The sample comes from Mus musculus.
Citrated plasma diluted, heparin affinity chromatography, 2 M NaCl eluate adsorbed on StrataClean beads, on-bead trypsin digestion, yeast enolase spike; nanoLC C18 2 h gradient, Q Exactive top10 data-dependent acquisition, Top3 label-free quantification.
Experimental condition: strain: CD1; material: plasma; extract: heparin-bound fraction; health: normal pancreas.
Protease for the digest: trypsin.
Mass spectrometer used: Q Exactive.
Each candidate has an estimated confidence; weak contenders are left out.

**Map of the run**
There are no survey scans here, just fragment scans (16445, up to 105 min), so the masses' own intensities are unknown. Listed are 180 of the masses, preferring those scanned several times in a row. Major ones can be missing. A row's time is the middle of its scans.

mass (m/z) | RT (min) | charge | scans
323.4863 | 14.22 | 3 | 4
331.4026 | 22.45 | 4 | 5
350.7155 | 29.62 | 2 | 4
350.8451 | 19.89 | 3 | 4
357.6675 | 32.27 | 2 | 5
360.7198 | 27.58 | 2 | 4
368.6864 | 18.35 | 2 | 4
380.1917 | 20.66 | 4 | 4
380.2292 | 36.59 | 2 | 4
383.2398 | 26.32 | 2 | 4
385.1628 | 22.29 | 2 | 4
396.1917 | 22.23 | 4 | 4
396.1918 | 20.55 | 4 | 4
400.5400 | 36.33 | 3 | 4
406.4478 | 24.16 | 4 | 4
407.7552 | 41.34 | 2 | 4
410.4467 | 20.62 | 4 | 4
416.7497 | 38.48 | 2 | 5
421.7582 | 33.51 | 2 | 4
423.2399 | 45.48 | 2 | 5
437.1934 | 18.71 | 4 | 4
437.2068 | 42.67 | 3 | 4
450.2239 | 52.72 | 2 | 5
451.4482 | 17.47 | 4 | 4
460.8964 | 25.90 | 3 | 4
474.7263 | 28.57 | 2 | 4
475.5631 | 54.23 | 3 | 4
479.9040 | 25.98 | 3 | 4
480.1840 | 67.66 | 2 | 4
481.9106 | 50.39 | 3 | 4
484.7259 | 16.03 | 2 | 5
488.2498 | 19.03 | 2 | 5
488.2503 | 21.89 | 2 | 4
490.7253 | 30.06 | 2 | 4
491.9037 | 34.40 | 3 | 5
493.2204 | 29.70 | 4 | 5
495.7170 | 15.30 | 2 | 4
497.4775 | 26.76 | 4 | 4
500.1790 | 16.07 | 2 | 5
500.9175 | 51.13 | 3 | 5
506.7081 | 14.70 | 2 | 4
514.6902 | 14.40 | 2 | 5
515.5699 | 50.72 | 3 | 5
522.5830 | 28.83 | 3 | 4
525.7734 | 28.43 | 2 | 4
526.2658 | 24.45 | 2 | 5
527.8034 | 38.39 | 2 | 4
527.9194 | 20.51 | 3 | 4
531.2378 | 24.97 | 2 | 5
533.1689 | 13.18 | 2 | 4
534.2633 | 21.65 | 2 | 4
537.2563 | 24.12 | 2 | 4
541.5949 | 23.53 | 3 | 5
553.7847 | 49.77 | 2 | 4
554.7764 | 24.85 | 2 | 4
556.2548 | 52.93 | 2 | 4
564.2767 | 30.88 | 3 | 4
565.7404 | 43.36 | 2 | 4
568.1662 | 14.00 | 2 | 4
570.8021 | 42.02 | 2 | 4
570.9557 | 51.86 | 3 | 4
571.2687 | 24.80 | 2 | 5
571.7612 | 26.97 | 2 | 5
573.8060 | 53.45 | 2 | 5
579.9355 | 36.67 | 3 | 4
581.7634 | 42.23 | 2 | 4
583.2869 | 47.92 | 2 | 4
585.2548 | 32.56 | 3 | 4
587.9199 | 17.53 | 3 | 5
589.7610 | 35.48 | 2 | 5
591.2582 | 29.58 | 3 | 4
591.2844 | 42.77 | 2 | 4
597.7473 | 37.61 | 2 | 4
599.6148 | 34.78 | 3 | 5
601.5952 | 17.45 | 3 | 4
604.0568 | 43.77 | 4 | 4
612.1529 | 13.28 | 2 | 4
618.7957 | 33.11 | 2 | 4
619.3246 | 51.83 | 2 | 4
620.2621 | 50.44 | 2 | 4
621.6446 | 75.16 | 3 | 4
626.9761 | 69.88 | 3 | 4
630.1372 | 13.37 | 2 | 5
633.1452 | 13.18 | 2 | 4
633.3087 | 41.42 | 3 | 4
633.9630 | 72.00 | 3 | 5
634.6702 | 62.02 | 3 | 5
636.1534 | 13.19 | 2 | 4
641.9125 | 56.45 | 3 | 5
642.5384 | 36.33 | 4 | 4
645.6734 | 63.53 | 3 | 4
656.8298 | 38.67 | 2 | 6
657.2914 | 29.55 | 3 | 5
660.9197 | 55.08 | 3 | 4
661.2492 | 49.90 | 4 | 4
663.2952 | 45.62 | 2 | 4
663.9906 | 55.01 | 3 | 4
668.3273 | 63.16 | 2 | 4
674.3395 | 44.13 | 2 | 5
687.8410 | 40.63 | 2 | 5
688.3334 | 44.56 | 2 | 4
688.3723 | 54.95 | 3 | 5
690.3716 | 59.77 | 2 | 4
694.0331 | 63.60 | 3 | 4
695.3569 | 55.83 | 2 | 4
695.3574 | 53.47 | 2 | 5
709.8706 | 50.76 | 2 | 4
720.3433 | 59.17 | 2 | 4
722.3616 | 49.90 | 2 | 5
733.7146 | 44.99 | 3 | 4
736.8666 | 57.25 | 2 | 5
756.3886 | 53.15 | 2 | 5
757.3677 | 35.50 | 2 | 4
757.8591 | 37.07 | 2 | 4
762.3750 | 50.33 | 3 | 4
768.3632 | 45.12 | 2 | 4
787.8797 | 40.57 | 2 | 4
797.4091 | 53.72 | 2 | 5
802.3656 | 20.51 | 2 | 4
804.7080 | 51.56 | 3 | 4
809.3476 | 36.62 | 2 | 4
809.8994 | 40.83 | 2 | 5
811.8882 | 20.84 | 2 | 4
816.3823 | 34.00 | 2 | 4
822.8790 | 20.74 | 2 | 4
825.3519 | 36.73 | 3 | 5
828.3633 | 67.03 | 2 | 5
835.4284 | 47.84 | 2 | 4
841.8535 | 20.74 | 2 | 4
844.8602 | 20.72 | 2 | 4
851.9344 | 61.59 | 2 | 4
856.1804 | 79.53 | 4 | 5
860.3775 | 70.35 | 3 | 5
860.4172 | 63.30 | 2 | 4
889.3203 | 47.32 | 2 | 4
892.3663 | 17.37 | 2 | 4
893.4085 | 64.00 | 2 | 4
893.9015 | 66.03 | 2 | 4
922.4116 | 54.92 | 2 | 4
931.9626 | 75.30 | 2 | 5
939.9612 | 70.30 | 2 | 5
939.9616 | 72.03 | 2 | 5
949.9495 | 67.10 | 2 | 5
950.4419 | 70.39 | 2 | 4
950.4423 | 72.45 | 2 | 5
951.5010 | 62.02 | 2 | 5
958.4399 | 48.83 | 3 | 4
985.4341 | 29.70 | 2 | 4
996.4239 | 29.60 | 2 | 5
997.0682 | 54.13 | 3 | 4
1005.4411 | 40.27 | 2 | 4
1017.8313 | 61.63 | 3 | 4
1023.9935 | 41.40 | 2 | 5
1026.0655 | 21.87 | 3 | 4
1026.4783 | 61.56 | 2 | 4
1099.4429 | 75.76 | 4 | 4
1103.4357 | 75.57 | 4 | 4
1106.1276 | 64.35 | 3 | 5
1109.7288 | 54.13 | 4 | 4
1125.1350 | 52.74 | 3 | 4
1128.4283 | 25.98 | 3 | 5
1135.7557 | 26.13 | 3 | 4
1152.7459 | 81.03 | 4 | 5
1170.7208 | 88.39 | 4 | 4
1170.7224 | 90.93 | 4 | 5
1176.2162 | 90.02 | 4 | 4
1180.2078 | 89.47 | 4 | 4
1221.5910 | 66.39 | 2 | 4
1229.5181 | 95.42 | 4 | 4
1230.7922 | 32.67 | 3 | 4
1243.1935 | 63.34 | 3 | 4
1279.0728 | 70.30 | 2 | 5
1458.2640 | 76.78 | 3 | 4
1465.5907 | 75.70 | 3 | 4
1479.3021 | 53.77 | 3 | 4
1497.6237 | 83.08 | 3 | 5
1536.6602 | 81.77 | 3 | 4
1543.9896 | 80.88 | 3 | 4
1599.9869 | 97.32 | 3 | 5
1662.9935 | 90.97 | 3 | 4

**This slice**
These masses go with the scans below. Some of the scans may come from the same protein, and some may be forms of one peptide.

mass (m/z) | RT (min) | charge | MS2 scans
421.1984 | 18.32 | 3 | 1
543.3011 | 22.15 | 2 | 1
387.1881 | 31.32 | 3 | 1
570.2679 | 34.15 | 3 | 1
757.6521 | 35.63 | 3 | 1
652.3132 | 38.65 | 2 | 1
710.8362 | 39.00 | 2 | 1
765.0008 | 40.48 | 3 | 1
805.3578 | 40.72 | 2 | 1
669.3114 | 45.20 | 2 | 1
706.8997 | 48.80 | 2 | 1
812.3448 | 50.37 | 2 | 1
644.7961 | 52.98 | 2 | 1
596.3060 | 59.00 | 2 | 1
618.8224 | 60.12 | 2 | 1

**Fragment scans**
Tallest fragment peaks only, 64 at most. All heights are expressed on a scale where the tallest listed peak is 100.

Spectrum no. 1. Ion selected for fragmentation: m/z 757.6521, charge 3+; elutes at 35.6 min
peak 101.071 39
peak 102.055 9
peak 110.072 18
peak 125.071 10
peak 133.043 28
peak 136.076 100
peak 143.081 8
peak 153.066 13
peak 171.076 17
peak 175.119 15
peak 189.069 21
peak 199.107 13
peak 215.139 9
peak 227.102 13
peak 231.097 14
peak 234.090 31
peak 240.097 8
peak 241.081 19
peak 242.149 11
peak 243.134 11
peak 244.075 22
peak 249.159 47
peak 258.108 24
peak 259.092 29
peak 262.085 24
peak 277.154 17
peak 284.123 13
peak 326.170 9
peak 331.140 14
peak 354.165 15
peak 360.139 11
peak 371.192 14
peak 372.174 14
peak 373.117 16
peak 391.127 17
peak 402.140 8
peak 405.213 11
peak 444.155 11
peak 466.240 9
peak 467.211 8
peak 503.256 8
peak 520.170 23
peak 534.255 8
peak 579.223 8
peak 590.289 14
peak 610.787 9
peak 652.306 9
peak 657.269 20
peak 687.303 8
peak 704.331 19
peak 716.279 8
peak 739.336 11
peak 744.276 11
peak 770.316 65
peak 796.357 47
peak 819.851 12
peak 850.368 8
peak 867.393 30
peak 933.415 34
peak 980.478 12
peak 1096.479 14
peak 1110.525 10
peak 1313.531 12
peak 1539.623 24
Explained peaks:
| m/z | ion |
|---|---|
| 175.12 | y1+ +R |
| 466.24 | y3+ +QY |
| 652.31 | y5+ +GE |
| 739.34 | y6+ +S |
| 796.36 | y7+ +G |
| 933.42 | y8+ +H |
| 467.21 | y8++ |
| 1096.48 | y9+ +Y |
| 1313.53 | y11+ +GC[+57.0215] |
| 657.27 | y11++ |
| 1539.62 | y13+ +PE |
| 770.32 | y13++ |
| 819.85 | y14++ +V |
| 262.09 | b2+ +C[+57.0215]T |
| 391.13 | b3+ +E |
| 520.17 | b4+ +E |
| 867.39 | y15-H2O++ |
| 244.08 | b2-H2O+ |
| 373.12 | b3-H2O+ |
| 133.04 | a1+ |
| 234.09 | a2+ |
| 199.11 | internal PE-CO |
| 215.14 | internal EL-CO |
| 227.10 | internal PE |
| 231.10 | internal TE |
| 240.10 | internal EQ-H2O |
| 241.08 | internal EE-H2O |
| 243.13 | internal EL |
| 258.11 | internal EQ |
| 259.09 | internal EE |
| 284.12 | internal PEG |
| 326.17 | internal VPE |
| 354.17 | internal EEL-H2O |
| 360.14 | internal TEE |
| 372.17 | internal EEL |
| 444.16 | internal PEGC[+57.0215] |
| 744.28 | internal PEGC[+57.0215]YH |
| 101.07 | imm. Q |
| 102.06 | imm. E |
| 110.07 | imm. H |
| 136.08 | imm. Y |
Sequence: C[+57.0215]TEELVPEGC[+57.0215]YHGSGEQYR, probability 99%
Source protein: Hepatocyte growth factor-like protein (Mst1, P26928)
Likely also present: YLQEIYNSNNQK (2+), giving b2+ 277.15, b3+ 405.21, y4+ 503.26, b4+ 534.26, y5+ 590.29, y6+ 704.33, y8+ 980.48

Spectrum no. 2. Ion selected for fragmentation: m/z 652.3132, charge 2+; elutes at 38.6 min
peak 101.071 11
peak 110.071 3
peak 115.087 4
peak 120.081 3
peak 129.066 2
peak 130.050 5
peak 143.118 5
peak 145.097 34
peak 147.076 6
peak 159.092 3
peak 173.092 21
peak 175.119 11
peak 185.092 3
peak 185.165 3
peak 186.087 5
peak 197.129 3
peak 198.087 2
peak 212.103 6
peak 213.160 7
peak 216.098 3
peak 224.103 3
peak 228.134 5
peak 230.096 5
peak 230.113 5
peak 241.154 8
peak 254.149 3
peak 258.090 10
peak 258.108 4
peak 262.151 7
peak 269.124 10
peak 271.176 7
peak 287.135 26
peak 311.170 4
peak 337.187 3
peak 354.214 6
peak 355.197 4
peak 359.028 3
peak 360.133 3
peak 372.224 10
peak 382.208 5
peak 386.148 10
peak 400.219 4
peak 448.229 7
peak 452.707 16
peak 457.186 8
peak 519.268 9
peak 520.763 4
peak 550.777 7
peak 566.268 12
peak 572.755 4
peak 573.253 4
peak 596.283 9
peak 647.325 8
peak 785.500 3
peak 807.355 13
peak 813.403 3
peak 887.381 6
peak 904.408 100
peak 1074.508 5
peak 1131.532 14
Explained peaks:
| m/z | ion |
|---|---|
| 175.12 | y1+ +R |
| 262.15 | y2+ +S |
| 448.23 | y3+ +W |
| 519.27 | y4+ +A |
| 647.33 | y5+ +Q |
| 807.36 | y6+ +C[+57.0215] |
| 904.41 | y7+ +P |
| 452.71 | y7++ |
| 1074.51 | y9+ +GL |
| 1131.53 | y10+ +G |
| 566.27 | y10++ |
| 173.09 | b2+ +TA |
| 230.11 | b3+ +G |
| 287.14 | b4+ +G |
| 400.22 | b5+ +L |
| 887.38 | y7-NH3+ |
| 212.10 | b3-H2O+ |
| 269.12 | b4-H2O+ |
| 382.21 | b5-H2O+ |
| 145.10 | a2+ |
| 372.22 | a5+ |
| 129.07 | internal AG |
| 186.09 | internal AGG |
| 228.13 | internal GGL |
| 230.10 | internal PC[+57.0215]-CO |
| 258.09 | internal PC[+57.0215] |
| 360.13 | internal C[+57.0215]QA |
| 386.15 | internal PC[+57.0215]Q |
| 457.19 | internal PC[+57.0215]QA |
| 101.07 | imm. Q |
| 159.09 | imm. W |
Sequence: TAGGLPC[+57.0215]QAWSR, probability 99%
Source protein: Hepatocyte growth factor-like protein (Mst1, P26928)

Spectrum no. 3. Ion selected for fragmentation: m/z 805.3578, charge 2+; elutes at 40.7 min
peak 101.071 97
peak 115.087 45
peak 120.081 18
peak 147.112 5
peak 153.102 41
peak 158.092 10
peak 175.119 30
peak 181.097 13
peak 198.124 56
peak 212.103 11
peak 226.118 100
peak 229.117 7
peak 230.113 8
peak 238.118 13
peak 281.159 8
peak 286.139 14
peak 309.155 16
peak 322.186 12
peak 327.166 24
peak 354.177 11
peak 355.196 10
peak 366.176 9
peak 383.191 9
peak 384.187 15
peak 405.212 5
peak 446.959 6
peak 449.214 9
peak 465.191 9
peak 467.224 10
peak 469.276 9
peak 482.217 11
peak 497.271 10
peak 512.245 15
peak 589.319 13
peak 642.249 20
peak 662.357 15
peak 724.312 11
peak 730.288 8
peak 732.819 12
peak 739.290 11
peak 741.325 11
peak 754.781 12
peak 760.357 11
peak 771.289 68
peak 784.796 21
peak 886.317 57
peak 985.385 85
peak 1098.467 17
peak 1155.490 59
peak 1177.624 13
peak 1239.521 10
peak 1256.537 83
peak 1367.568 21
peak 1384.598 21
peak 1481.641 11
Explained peaks:
| m/z | ion |
|---|---|
| 175.12 | y1+ +R |
| 322.19 | y2+ +F |
| 482.22 | y3+ +C[+57.0215] |
| 642.25 | y4+ +C[+57.0215] |
| 771.29 | y5+ +E |
| 886.32 | y6+ +D |
| 985.39 | y7+ +V |
| 1098.47 | y8+ +I |
| 1155.49 | y9+ +G |
| 1256.54 | y10+ +T |
| 1384.60 | y11+ +Q |
| 1481.64 | y12+ +P |
| 741.33 | y12++ |
| 226.12 | b2+ +[+57.0215]-AP |
| 354.18 | b3+ +Q |
| 512.25 | b5+ +TG |
| 158.09 | y1-NH3+ |
| 465.19 | y3-NH3+ |
| 1239.52 | y10-NH3+ |
| 1367.57 | y11-NH3+ |
| 732.82 | y12-NH3++ |
| 101.07 | a1+ |
| 198.12 | a2+ |
| 212.10 | internal QT-H2O |
| 230.11 | internal QT |
| 309.16 | internal PQT-H2O |
| 327.17 | internal PQT |
| 384.19 | internal PQTG |
| 497.27 | internal PQTGI |
| 120.08 | imm. F |
Sequence: [+57.0215]-APQTGIVDEC[+57.0215]C[+57.0215]FR, probability 80%
Source protein: Insulin-like growth factor 1 (Igf1, P05017), if the peptide is right

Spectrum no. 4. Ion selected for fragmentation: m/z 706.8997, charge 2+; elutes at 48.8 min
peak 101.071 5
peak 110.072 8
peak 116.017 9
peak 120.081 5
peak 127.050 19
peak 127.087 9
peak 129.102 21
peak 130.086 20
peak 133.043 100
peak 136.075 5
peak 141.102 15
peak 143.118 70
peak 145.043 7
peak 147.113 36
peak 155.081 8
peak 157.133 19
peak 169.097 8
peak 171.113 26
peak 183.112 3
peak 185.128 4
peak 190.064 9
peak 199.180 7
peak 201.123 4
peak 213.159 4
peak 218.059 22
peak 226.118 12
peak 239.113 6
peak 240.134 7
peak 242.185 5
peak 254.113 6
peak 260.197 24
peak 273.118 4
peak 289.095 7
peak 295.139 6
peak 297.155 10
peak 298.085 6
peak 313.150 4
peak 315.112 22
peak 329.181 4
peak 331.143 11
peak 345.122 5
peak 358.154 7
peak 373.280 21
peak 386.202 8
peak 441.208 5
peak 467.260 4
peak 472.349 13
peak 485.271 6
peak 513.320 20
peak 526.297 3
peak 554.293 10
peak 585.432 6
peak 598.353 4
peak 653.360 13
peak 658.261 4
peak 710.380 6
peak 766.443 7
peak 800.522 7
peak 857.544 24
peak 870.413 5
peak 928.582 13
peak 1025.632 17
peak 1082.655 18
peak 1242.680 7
Explained peaks:
| m/z | ion |
|---|---|
| 147.11 | y1+ +K |
| 260.20 | y2+ +L |
| 373.28 | y3+ +L |
| 472.35 | y4+ +V |
| 585.43 | y5+ +L |
| 800.52 | y7+ +SQ |
| 857.54 | y8+ +G |
| 928.58 | y9+ +A |
| 1025.63 | y10+ +P |
| 513.32 | y10++ |
| 1082.66 | y11+ +G |
| 1242.68 | y12+ +C[+57.0215] |
| 171.11 | b2+ +AV |
| 331.14 | b3+ +C[+57.0215] |
| 129.10 | y1-H2O+ |
| 130.09 | y1-NH3+ |
| 242.19 | y2-H2O+ |
| 143.12 | a2+ |
| 127.09 | internal GP-CO |
| 141.10 | internal PA-CO |
| 155.08 | internal GP |
| 169.10 | internal PA |
| 190.06 | internal C[+57.0215]G-CO |
| 213.16 | internal LV |
| 218.06 | internal C[+57.0215]G |
| 226.12 | internal GPA |
| 273.12 | internal GSQ |
| 313.15 | internal PAGS |
| 315.11 | internal C[+57.0215]GP |
| 329.18 | internal SQL |
| 386.20 | internal GSQL |
| 441.21 | internal PAGSQ |
| 554.29 | internal PAGSQL |
| 101.07 | imm. Q |
| 133.04 | imm. C(cam) |
Sequence: AVC[+57.0215]GPAGSQLVLLK, probability 99%
Source protein: Hepatocyte growth factor-like protein (Mst1, P26928)

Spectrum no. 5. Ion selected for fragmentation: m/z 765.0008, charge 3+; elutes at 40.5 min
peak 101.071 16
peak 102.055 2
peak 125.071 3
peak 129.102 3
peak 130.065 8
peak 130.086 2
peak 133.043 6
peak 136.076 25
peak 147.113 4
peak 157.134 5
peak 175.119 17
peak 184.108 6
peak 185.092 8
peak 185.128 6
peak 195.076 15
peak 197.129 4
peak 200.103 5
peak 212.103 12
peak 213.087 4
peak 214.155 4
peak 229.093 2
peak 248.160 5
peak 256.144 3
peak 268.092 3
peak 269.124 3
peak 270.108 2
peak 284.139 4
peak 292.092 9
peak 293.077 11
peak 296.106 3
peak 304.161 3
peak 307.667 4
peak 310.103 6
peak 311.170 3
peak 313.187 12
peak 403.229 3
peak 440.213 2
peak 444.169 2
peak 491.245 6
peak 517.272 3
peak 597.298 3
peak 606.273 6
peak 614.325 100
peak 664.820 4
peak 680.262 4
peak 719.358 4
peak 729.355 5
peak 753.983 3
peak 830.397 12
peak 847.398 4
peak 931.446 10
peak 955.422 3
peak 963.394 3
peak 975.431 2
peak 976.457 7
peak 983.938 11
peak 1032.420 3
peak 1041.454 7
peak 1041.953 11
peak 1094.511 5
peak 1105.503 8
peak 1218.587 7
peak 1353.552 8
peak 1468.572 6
Explained peaks:
| m/z | ion |
|---|---|
| 175.12 | y1+ +R |
| 304.16 | y2+ +E |
| 403.23 | y3+ +V |
| 517.27 | y4+ +N |
| 614.33 | y5+ +P |
| 307.67 | y5++ |
| 729.36 | y6+ +D |
| 830.40 | y7+ +T |
| 931.45 | y8+ +T |
| 1094.51 | y9+ +Y |
| 847.40 | y13++ |
| 955.42 | y15++ +SE |
| 983.94 | y16++ +G |
| 1041.45 | y17++ +D |
| 212.10 | b2+ +NP |
| 597.30 | y5-NH3+ |
| 975.43 | y16-NH3++ |
| 195.08 | b2-NH3+ |
| 310.10 | b3-NH3+ |
| 184.11 | a2+ |
| 185.09 | internal PD-CO |
| 213.09 | internal PD |
| 256.14 | internal PW-CO |
| 270.11 | internal PDG |
| 284.14 | internal PW |
| 311.17 | internal PNV |
| 440.21 | internal PNVE |
| 444.17 | internal PWC[+57.0215] |
| 102.06 | imm. E |
| 133.04 | imm. C(cam) |
| 136.08 | imm. Y |
| 1041.95 | y17++ iso1 |
Sequence: NPDGSERPWC[+57.0215]YTTDPNVER, probability 99%
Source protein: Hepatocyte growth factor-like protein (Mst1, P26928)

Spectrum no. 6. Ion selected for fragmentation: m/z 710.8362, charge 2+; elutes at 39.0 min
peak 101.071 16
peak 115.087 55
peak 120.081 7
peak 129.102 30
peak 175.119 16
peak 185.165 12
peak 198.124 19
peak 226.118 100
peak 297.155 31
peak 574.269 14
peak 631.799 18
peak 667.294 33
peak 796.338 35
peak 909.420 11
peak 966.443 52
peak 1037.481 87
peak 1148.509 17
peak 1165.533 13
Explained peaks:
| m/z | ion |
|---|---|
| 175.12 | y1+ +R |
| 667.29 | y5+ |
| 796.34 | y6+ +E |
| 909.42 | y7+ +L |
| 966.44 | y8+ +G |
| 1037.48 | y9+ +A |
| 1165.53 | y10+ +Q |
| 631.80 | y11++ +P |
| 1148.51 | y10-NH3+ |
| 574.27 | y10-H2O++ |
| 198.12 | internal PQ-CO |
| 226.12 | internal PQ |
| 297.16 | internal APQ |
| 101.07 | imm. Q |
| 120.08 | imm. F |
Sequence: SAPQAGLEANFC[+57.0215]R, probability 99%
Source protein: Hepatocyte growth factor-like protein (Mst1, P26928)

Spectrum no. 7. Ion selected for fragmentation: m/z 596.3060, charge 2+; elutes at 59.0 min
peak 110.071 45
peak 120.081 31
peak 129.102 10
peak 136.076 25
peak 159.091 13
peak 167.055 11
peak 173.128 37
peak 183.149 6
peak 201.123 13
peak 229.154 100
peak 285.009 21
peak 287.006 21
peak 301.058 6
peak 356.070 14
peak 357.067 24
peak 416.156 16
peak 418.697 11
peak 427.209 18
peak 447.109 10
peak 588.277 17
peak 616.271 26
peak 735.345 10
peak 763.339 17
Explained peaks: no ion series assigned
Sequence: no peptide assigned

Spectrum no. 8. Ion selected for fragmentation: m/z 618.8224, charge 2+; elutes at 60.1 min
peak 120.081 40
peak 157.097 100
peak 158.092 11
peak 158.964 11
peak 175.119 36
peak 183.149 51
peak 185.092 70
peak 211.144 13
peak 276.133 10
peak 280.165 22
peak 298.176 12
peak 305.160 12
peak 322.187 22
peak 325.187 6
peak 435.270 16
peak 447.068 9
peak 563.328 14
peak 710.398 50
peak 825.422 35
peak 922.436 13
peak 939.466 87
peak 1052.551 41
Explained peaks:
| m/z | ion |
|---|---|
| 175.12 | y1+ +R |
| 322.19 | y2+ +F |
| 435.27 | y3+ +L |
| 563.33 | y4+ +Q |
| 710.40 | y5+ +F |
| 825.42 | y6+ +D |
| 939.47 | y7+ +N |
| 1052.55 | y8+ +L |
| 185.09 | b2+ +SP |
| 298.18 | b3+ +L |
| 158.09 | y1-NH3+ |
| 305.16 | y2-NH3+ |
| 922.44 | y7-NH3+ |
| 280.17 | b3-H2O+ |
| 157.10 | a2+ |
| 183.15 | internal PL-CO |
| 211.14 | internal PL |
| 276.13 | internal FQ |
| 325.19 | internal PLN |
| 120.08 | imm. F |
Sequence: SPLNDFQLFR, probability 99%
Source protein: Hepatocyte growth factor-like protein (Mst1, P26928)

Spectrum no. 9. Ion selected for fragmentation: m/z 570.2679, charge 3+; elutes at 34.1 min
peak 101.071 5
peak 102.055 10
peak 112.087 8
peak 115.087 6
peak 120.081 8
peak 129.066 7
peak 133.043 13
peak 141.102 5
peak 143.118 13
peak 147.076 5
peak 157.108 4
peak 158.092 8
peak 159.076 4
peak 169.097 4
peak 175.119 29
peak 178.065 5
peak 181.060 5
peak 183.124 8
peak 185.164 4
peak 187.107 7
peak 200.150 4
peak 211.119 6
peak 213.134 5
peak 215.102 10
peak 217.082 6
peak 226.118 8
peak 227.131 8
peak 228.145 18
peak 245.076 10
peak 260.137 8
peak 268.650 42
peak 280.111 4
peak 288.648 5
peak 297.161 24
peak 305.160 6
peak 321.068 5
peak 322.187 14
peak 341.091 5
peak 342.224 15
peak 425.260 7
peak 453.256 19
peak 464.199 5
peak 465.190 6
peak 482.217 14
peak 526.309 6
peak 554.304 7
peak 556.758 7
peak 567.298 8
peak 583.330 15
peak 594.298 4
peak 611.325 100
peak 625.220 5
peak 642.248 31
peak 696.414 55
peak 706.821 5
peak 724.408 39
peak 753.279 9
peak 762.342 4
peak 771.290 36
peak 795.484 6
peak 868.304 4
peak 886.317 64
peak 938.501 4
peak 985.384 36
Explained peaks:
| m/z | ion |
|---|---|
| 175.12 | y1+ +R |
| 322.19 | y2+ +F |
| 482.22 | y3+ +C[+57.0215] |
| 642.25 | y4+ +C[+57.0215] |
| 771.29 | y5+ +E |
| 886.32 | y6+ +D |
| 985.38 | y7+ +V |
| 228.15 | b2+ +RA |
| 453.26 | b4+ +PQ |
| 227.13 | b4++ |
| 554.30 | b5+ +T |
| 611.33 | b6+ +G |
| 724.41 | b7+ +I |
| 938.50 | b9+ +VD |
| 157.11 | y1-H2O+ |
| 158.09 | y1-NH3+ |
| 305.16 | y2-NH3+ |
| 465.19 | y3-NH3+ |
| 625.22 | y4-NH3+ |
| 753.28 | y5-H2O+ |
| 868.30 | y6-H2O+ |
| 211.12 | b2-NH3+ |
| 268.65 | b5-H2O++ |
| 594.30 | b6-NH3+ |
| 297.16 | b6-H2O++ |
| 200.15 | a2+ |
| 425.26 | a4+ |
| 526.31 | a5+ |
| 583.33 | a6+ |
| 696.41 | a7+ |
| 141.10 | internal AP-CO |
| 159.08 | internal TG |
| 169.10 | internal AP |
| 187.11 | internal VD-CO |
| 215.10 | internal VD |
| 217.08 | internal DE-CO |
| 226.12 | internal PQ |
| 245.08 | internal DE |
| 321.07 | internal C[+57.0215]C[+57.0215] |
| 101.07 | imm. Q |
| 102.06 | imm. E |
| 112.09 | imm. R-NH3 |
| 120.08 | imm. F |
| 133.04 | imm. C(cam) |
Sequence: RAPQTGIVDEC[+57.0215]C[+57.0215]FR, probability 99%
Source protein: Insulin-like growth factor 1 (Igf1, P05017)

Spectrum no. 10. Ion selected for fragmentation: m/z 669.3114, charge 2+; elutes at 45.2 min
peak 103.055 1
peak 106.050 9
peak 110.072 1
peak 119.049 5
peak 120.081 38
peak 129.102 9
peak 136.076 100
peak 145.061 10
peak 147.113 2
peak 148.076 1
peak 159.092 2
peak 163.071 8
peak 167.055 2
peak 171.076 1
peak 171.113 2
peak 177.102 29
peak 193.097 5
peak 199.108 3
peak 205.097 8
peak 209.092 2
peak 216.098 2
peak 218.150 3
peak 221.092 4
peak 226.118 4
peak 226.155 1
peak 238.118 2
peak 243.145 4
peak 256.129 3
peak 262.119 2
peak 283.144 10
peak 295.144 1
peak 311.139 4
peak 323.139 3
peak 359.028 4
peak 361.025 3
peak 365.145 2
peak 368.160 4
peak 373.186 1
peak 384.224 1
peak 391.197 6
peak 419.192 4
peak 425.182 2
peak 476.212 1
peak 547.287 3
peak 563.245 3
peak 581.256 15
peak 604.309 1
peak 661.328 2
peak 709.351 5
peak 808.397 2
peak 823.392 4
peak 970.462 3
Explained peaks:
| m/z | ion |
|---|---|
| 106.05 | y1+ +S |
| 163.07 | y2+ +G |
| 581.26 | y6+ |
| 709.35 | y7+ +K |
| 823.39 | y8+ +N |
| 970.46 | y9+ +F |
| 205.10 | b2+ +GF |
| 368.16 | b3+ +Y |
| 145.06 | y2-H2O+ |
| 365.15 | y4-H2O+ |
| 563.25 | y6-H2O+ |
| 177.10 | a2+ |
| 171.11 | internal PT-CO |
| 193.10 | internal GY-CO |
| 199.11 | internal PT |
| 221.09 | internal GY |
| 226.16 | internal KP |
| 238.12 | internal PTG-H2O |
| 243.15 | internal NK |
| 256.13 | internal PTG |
| 262.12 | internal FN |
| 283.14 | internal FY-CO |
| 311.14 | internal FY |
| 384.22 | internal KPTG |
| 419.19 | internal PTGY |
| 425.18 | internal YFN |
| 476.21 | internal PTGYG |
| 120.08 | imm. F |
| 136.08 | imm. Y |
Sequence: GFYFNKPTGYGS, probability 99%
Source protein: Insulin-like growth factor 1 (Igf1, P05017)

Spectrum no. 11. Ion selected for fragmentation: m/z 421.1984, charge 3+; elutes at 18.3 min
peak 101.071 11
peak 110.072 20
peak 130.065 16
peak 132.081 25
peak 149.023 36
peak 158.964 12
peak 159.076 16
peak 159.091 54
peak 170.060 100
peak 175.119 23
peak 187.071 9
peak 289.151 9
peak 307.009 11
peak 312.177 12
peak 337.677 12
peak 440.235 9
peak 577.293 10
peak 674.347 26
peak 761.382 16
Explained peaks:
| m/z | ion |
|---|---|
| 175.12 | y1+ +R |
| 312.18 | y2+ +H |
| 440.24 | y3+ +Q |
| 577.29 | y4+ +H |
| 289.15 | y4++ |
| 674.35 | y5+ +P |
| 337.68 | y5++ |
| 761.38 | y6+ +S |
| 159.08 | internal DA-CO |
| 187.07 | internal DA |
| 101.07 | imm. Q |
| 110.07 | imm. H |
| 159.09 | imm. W |
Sequence: WDAQSPHQHR, probability 99%
Source protein: Hepatocyte growth factor-like protein (Mst1, P26928)

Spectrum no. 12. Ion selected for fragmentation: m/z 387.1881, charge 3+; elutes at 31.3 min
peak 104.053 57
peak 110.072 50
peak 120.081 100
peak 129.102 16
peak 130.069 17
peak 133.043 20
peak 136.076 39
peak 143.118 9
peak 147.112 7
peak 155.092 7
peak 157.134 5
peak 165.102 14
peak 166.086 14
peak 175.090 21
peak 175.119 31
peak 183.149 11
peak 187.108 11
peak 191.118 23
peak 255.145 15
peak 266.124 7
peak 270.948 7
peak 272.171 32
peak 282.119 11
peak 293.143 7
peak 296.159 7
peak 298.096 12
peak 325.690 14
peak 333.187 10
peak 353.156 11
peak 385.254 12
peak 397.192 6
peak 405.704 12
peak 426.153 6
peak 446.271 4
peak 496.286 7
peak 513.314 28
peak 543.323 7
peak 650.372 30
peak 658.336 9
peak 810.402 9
Explained peaks:
| m/z | ion |
|---|---|
| 175.12 | y1+ +R |
| 272.17 | y2+ +P |
| 385.25 | y3+ +I |
| 513.31 | y4+ +Q |
| 650.37 | y5+ +H |
| 325.69 | y5++ |
| 810.40 | y6+ +C[+57.0215] |
| 405.70 | y6++ |
| 255.15 | y2-NH3+ |
| 496.29 | y4-NH3+ |
| 397.19 | y6-NH3++ |
| 175.09 | a2+ |
| 266.12 | internal HQ |
| 298.10 | internal C[+57.0215]H |
| 426.15 | internal C[+57.0215]HQ |
| 104.05 | imm. M |
| 110.07 | imm. H |
| 120.08 | imm. F |
| 133.04 | imm. C(cam) |
Sequence: MAFC[+57.0215]HQIPR, probability 99%
Source protein: Hepatocyte growth factor-like protein (Mst1, P26928)

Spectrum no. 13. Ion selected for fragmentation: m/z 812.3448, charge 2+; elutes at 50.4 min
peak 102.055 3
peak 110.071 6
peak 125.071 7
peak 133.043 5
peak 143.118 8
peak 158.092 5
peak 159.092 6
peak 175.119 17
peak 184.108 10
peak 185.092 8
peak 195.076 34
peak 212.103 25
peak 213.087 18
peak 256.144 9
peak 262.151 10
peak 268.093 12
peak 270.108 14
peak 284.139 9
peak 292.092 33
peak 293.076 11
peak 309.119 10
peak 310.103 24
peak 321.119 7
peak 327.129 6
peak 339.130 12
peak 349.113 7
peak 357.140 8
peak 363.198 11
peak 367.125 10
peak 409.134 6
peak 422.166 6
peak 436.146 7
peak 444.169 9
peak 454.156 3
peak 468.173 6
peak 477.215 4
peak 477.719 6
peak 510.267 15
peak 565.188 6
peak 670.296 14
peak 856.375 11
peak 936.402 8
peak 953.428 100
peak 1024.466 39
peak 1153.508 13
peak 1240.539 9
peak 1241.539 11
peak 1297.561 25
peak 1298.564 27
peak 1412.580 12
Explained peaks:
| m/z | ion |
|---|---|
| 175.12 | y1+ +R |
| 262.15 | y2+ +S |
| 363.20 | y3+ +T |
| 510.27 | y4+ +F |
| 670.30 | y5+ +C[+57.0215] |
| 856.38 | y6+ +W |
| 953.43 | y7+ +P |
| 477.22 | y7++ |
| 1024.47 | y8+ +A |
| 1153.51 | y9+ +E |
| 1240.54 | y10+ +S |
| 1297.56 | y11+ +G |
| 1412.58 | y12+ +D |
| 212.10 | b2+ +NP |
| 327.13 | b3+ +D |
| 158.09 | y1-NH3+ |
| 195.08 | b2-NH3+ |
| 309.12 | b3-H2O+ |
| 310.10 | b3-NH3+ |
| 367.13 | b4-NH3+ |
| 454.16 | b5-NH3+ |
| 184.11 | a2+ |
| 185.09 | internal PD-CO |
| 213.09 | internal PD |
| 256.14 | internal PW-CO |
| 270.11 | internal PDG |
| 284.14 | internal PW |
| 357.14 | internal PDGS |
| 444.17 | internal PWC[+57.0215] |
| 102.06 | imm. E |
| 133.04 | imm. C(cam) |
| 159.09 | imm. W |
| 1241.54 | y10+ iso1 |
| 1298.56 | y11+ iso1 |
Sequence: NPDGSEAPWC[+57.0215]FTSR, probability 99%
Source protein: Hepatocyte growth factor-like protein (Mst1, P26928)

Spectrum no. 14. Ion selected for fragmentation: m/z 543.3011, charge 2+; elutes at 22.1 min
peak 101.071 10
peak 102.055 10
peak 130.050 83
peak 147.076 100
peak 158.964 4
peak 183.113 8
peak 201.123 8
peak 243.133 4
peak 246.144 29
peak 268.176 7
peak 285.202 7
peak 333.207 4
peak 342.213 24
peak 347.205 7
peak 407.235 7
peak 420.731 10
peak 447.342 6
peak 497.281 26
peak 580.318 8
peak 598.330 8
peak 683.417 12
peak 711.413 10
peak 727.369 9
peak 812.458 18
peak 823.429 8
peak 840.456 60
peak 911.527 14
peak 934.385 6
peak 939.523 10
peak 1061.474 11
Explained peaks:
| m/z | ion |
|---|---|
| 147.08 | y1+ +Q |
| 246.14 | y2+ +V |
| 285.20 | b2+ +RK |
| 497.28 | b4+ +PD |
| 598.33 | b5+ +T |
| 711.41 | b6+ +I |
| 840.46 | b7+ +E |
| 420.73 | b7++ |
| 939.52 | b8+ +V |
| 130.05 | y1-NH3+ |
| 268.18 | b2-NH3+ |
| 580.32 | b5-H2O+ |
| 347.21 | b6-H2O++ |
| 823.43 | b7-NH3+ |
| 683.42 | a6+ |
| 812.46 | a7+ |
| 911.53 | a8+ |
| 243.13 | internal IE |
| 101.07 | imm. Q |
| 102.06 | imm. E |
Sequence: RKPDTIEVQ, probability 99%
Source protein: Moesin (Msn, P26041) (or a close relative)

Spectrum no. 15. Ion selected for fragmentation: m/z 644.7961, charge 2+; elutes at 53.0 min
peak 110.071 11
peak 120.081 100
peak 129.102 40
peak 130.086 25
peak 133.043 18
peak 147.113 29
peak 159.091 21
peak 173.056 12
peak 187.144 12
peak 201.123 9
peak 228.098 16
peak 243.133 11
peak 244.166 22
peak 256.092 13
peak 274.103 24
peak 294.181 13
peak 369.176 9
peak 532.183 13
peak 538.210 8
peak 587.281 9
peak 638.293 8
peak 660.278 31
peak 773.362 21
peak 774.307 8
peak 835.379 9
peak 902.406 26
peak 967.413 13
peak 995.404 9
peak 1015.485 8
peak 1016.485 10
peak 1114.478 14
Explained peaks:
| m/z | ion |
|---|---|
| 147.11 | y1+ +K |
| 294.18 | y2+ +F |
| 638.29 | y5+ +PSC[+57.0215] |
| 902.41 | y7+ +E[+21.9819]I |
| 1015.49 | y8+ +I |
| 587.28 | y10++ +GT |
| 173.06 | b2+ +DG |
| 274.10 | b3+ +T |
| 538.21 | b5+ +IE[+21.9819] |
| 835.38 | b8+ +IPS |
| 995.40 | b9+ +C[+57.0215] |
| 129.10 | y1-H2O+ |
| 130.09 | y1-NH3+ |
| 256.09 | b3-H2O+ |
| 369.18 | b4-H2O+ |
| 967.41 | a9+ |
| 120.08 | imm. F |
| 133.04 | imm. C(cam) |
| 1016.49 | y8+ iso1 |
Sequence: DGTIEIPSC[+57.0215]FK + a sodium ion in place of a proton (+21.982 Da) (site open), probability 90%
Source protein: Beta-2-glycoprotein 1 (Apoh, Q01339)

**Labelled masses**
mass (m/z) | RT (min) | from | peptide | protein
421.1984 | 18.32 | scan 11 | WDAQSPHQHR | Mst1
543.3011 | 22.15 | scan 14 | RKPDTIEVQ | Msn (or a close relative)
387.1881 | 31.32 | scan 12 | MAFC[+57.0215]HQIPR | Mst1
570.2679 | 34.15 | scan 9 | RAPQTGIVDEC[+57.0215]C[+57.0215]FR | Igf1
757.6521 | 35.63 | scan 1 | C[+57.0215]TEELVPEGC[+57.0215]YHGSGEQYR | Mst1
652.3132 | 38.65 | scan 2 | TAGGLPC[+57.0215]QAWSR | Mst1
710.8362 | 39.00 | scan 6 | SAPQAGLEANFC[+57.0215]R | Mst1
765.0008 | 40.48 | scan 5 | NPDGSERPWC[+57.0215]YTTDPNVER | Mst1
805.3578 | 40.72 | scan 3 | [+57.0215]-APQTGIVDEC[+57.0215]C[+57.0215]FR (uncertain) | Igf1, if the peptide is right
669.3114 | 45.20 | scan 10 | GFYFNKPTGYGS | Igf1
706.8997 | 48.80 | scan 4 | AVC[+57.0215]GPAGSQLVLLK | Mst1
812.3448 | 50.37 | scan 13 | NPDGSEAPWC[+57.0215]FTSR | Mst1
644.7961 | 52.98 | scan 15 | DGTIEIPSC[+57.0215]FK with a sodium ion in place of a proton (+21.982 Da); the site is not settled | Apoh
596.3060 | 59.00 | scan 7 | unlabelled | -
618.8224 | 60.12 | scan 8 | SPLNDFQLFR | Mst1

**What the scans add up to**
- Scans 1, 2, 4, 5, 6, 8, 11, 12 and 13: 9 peptides of Hepatocyte growth factor-like protein (Mst1, P26928). These scans cover residues 21-30, 125-136, 242-260, 316-325, 343-356, 361-388, 417-429 and 565-578 of its 716 residues.
- Scans 9 and 10: 2 peptides of Insulin-like growth factor 1 (Igf1, P05017). These scans cover residues 70-81 and 85-98 of its 153 residues. Scan 3 may belong here too.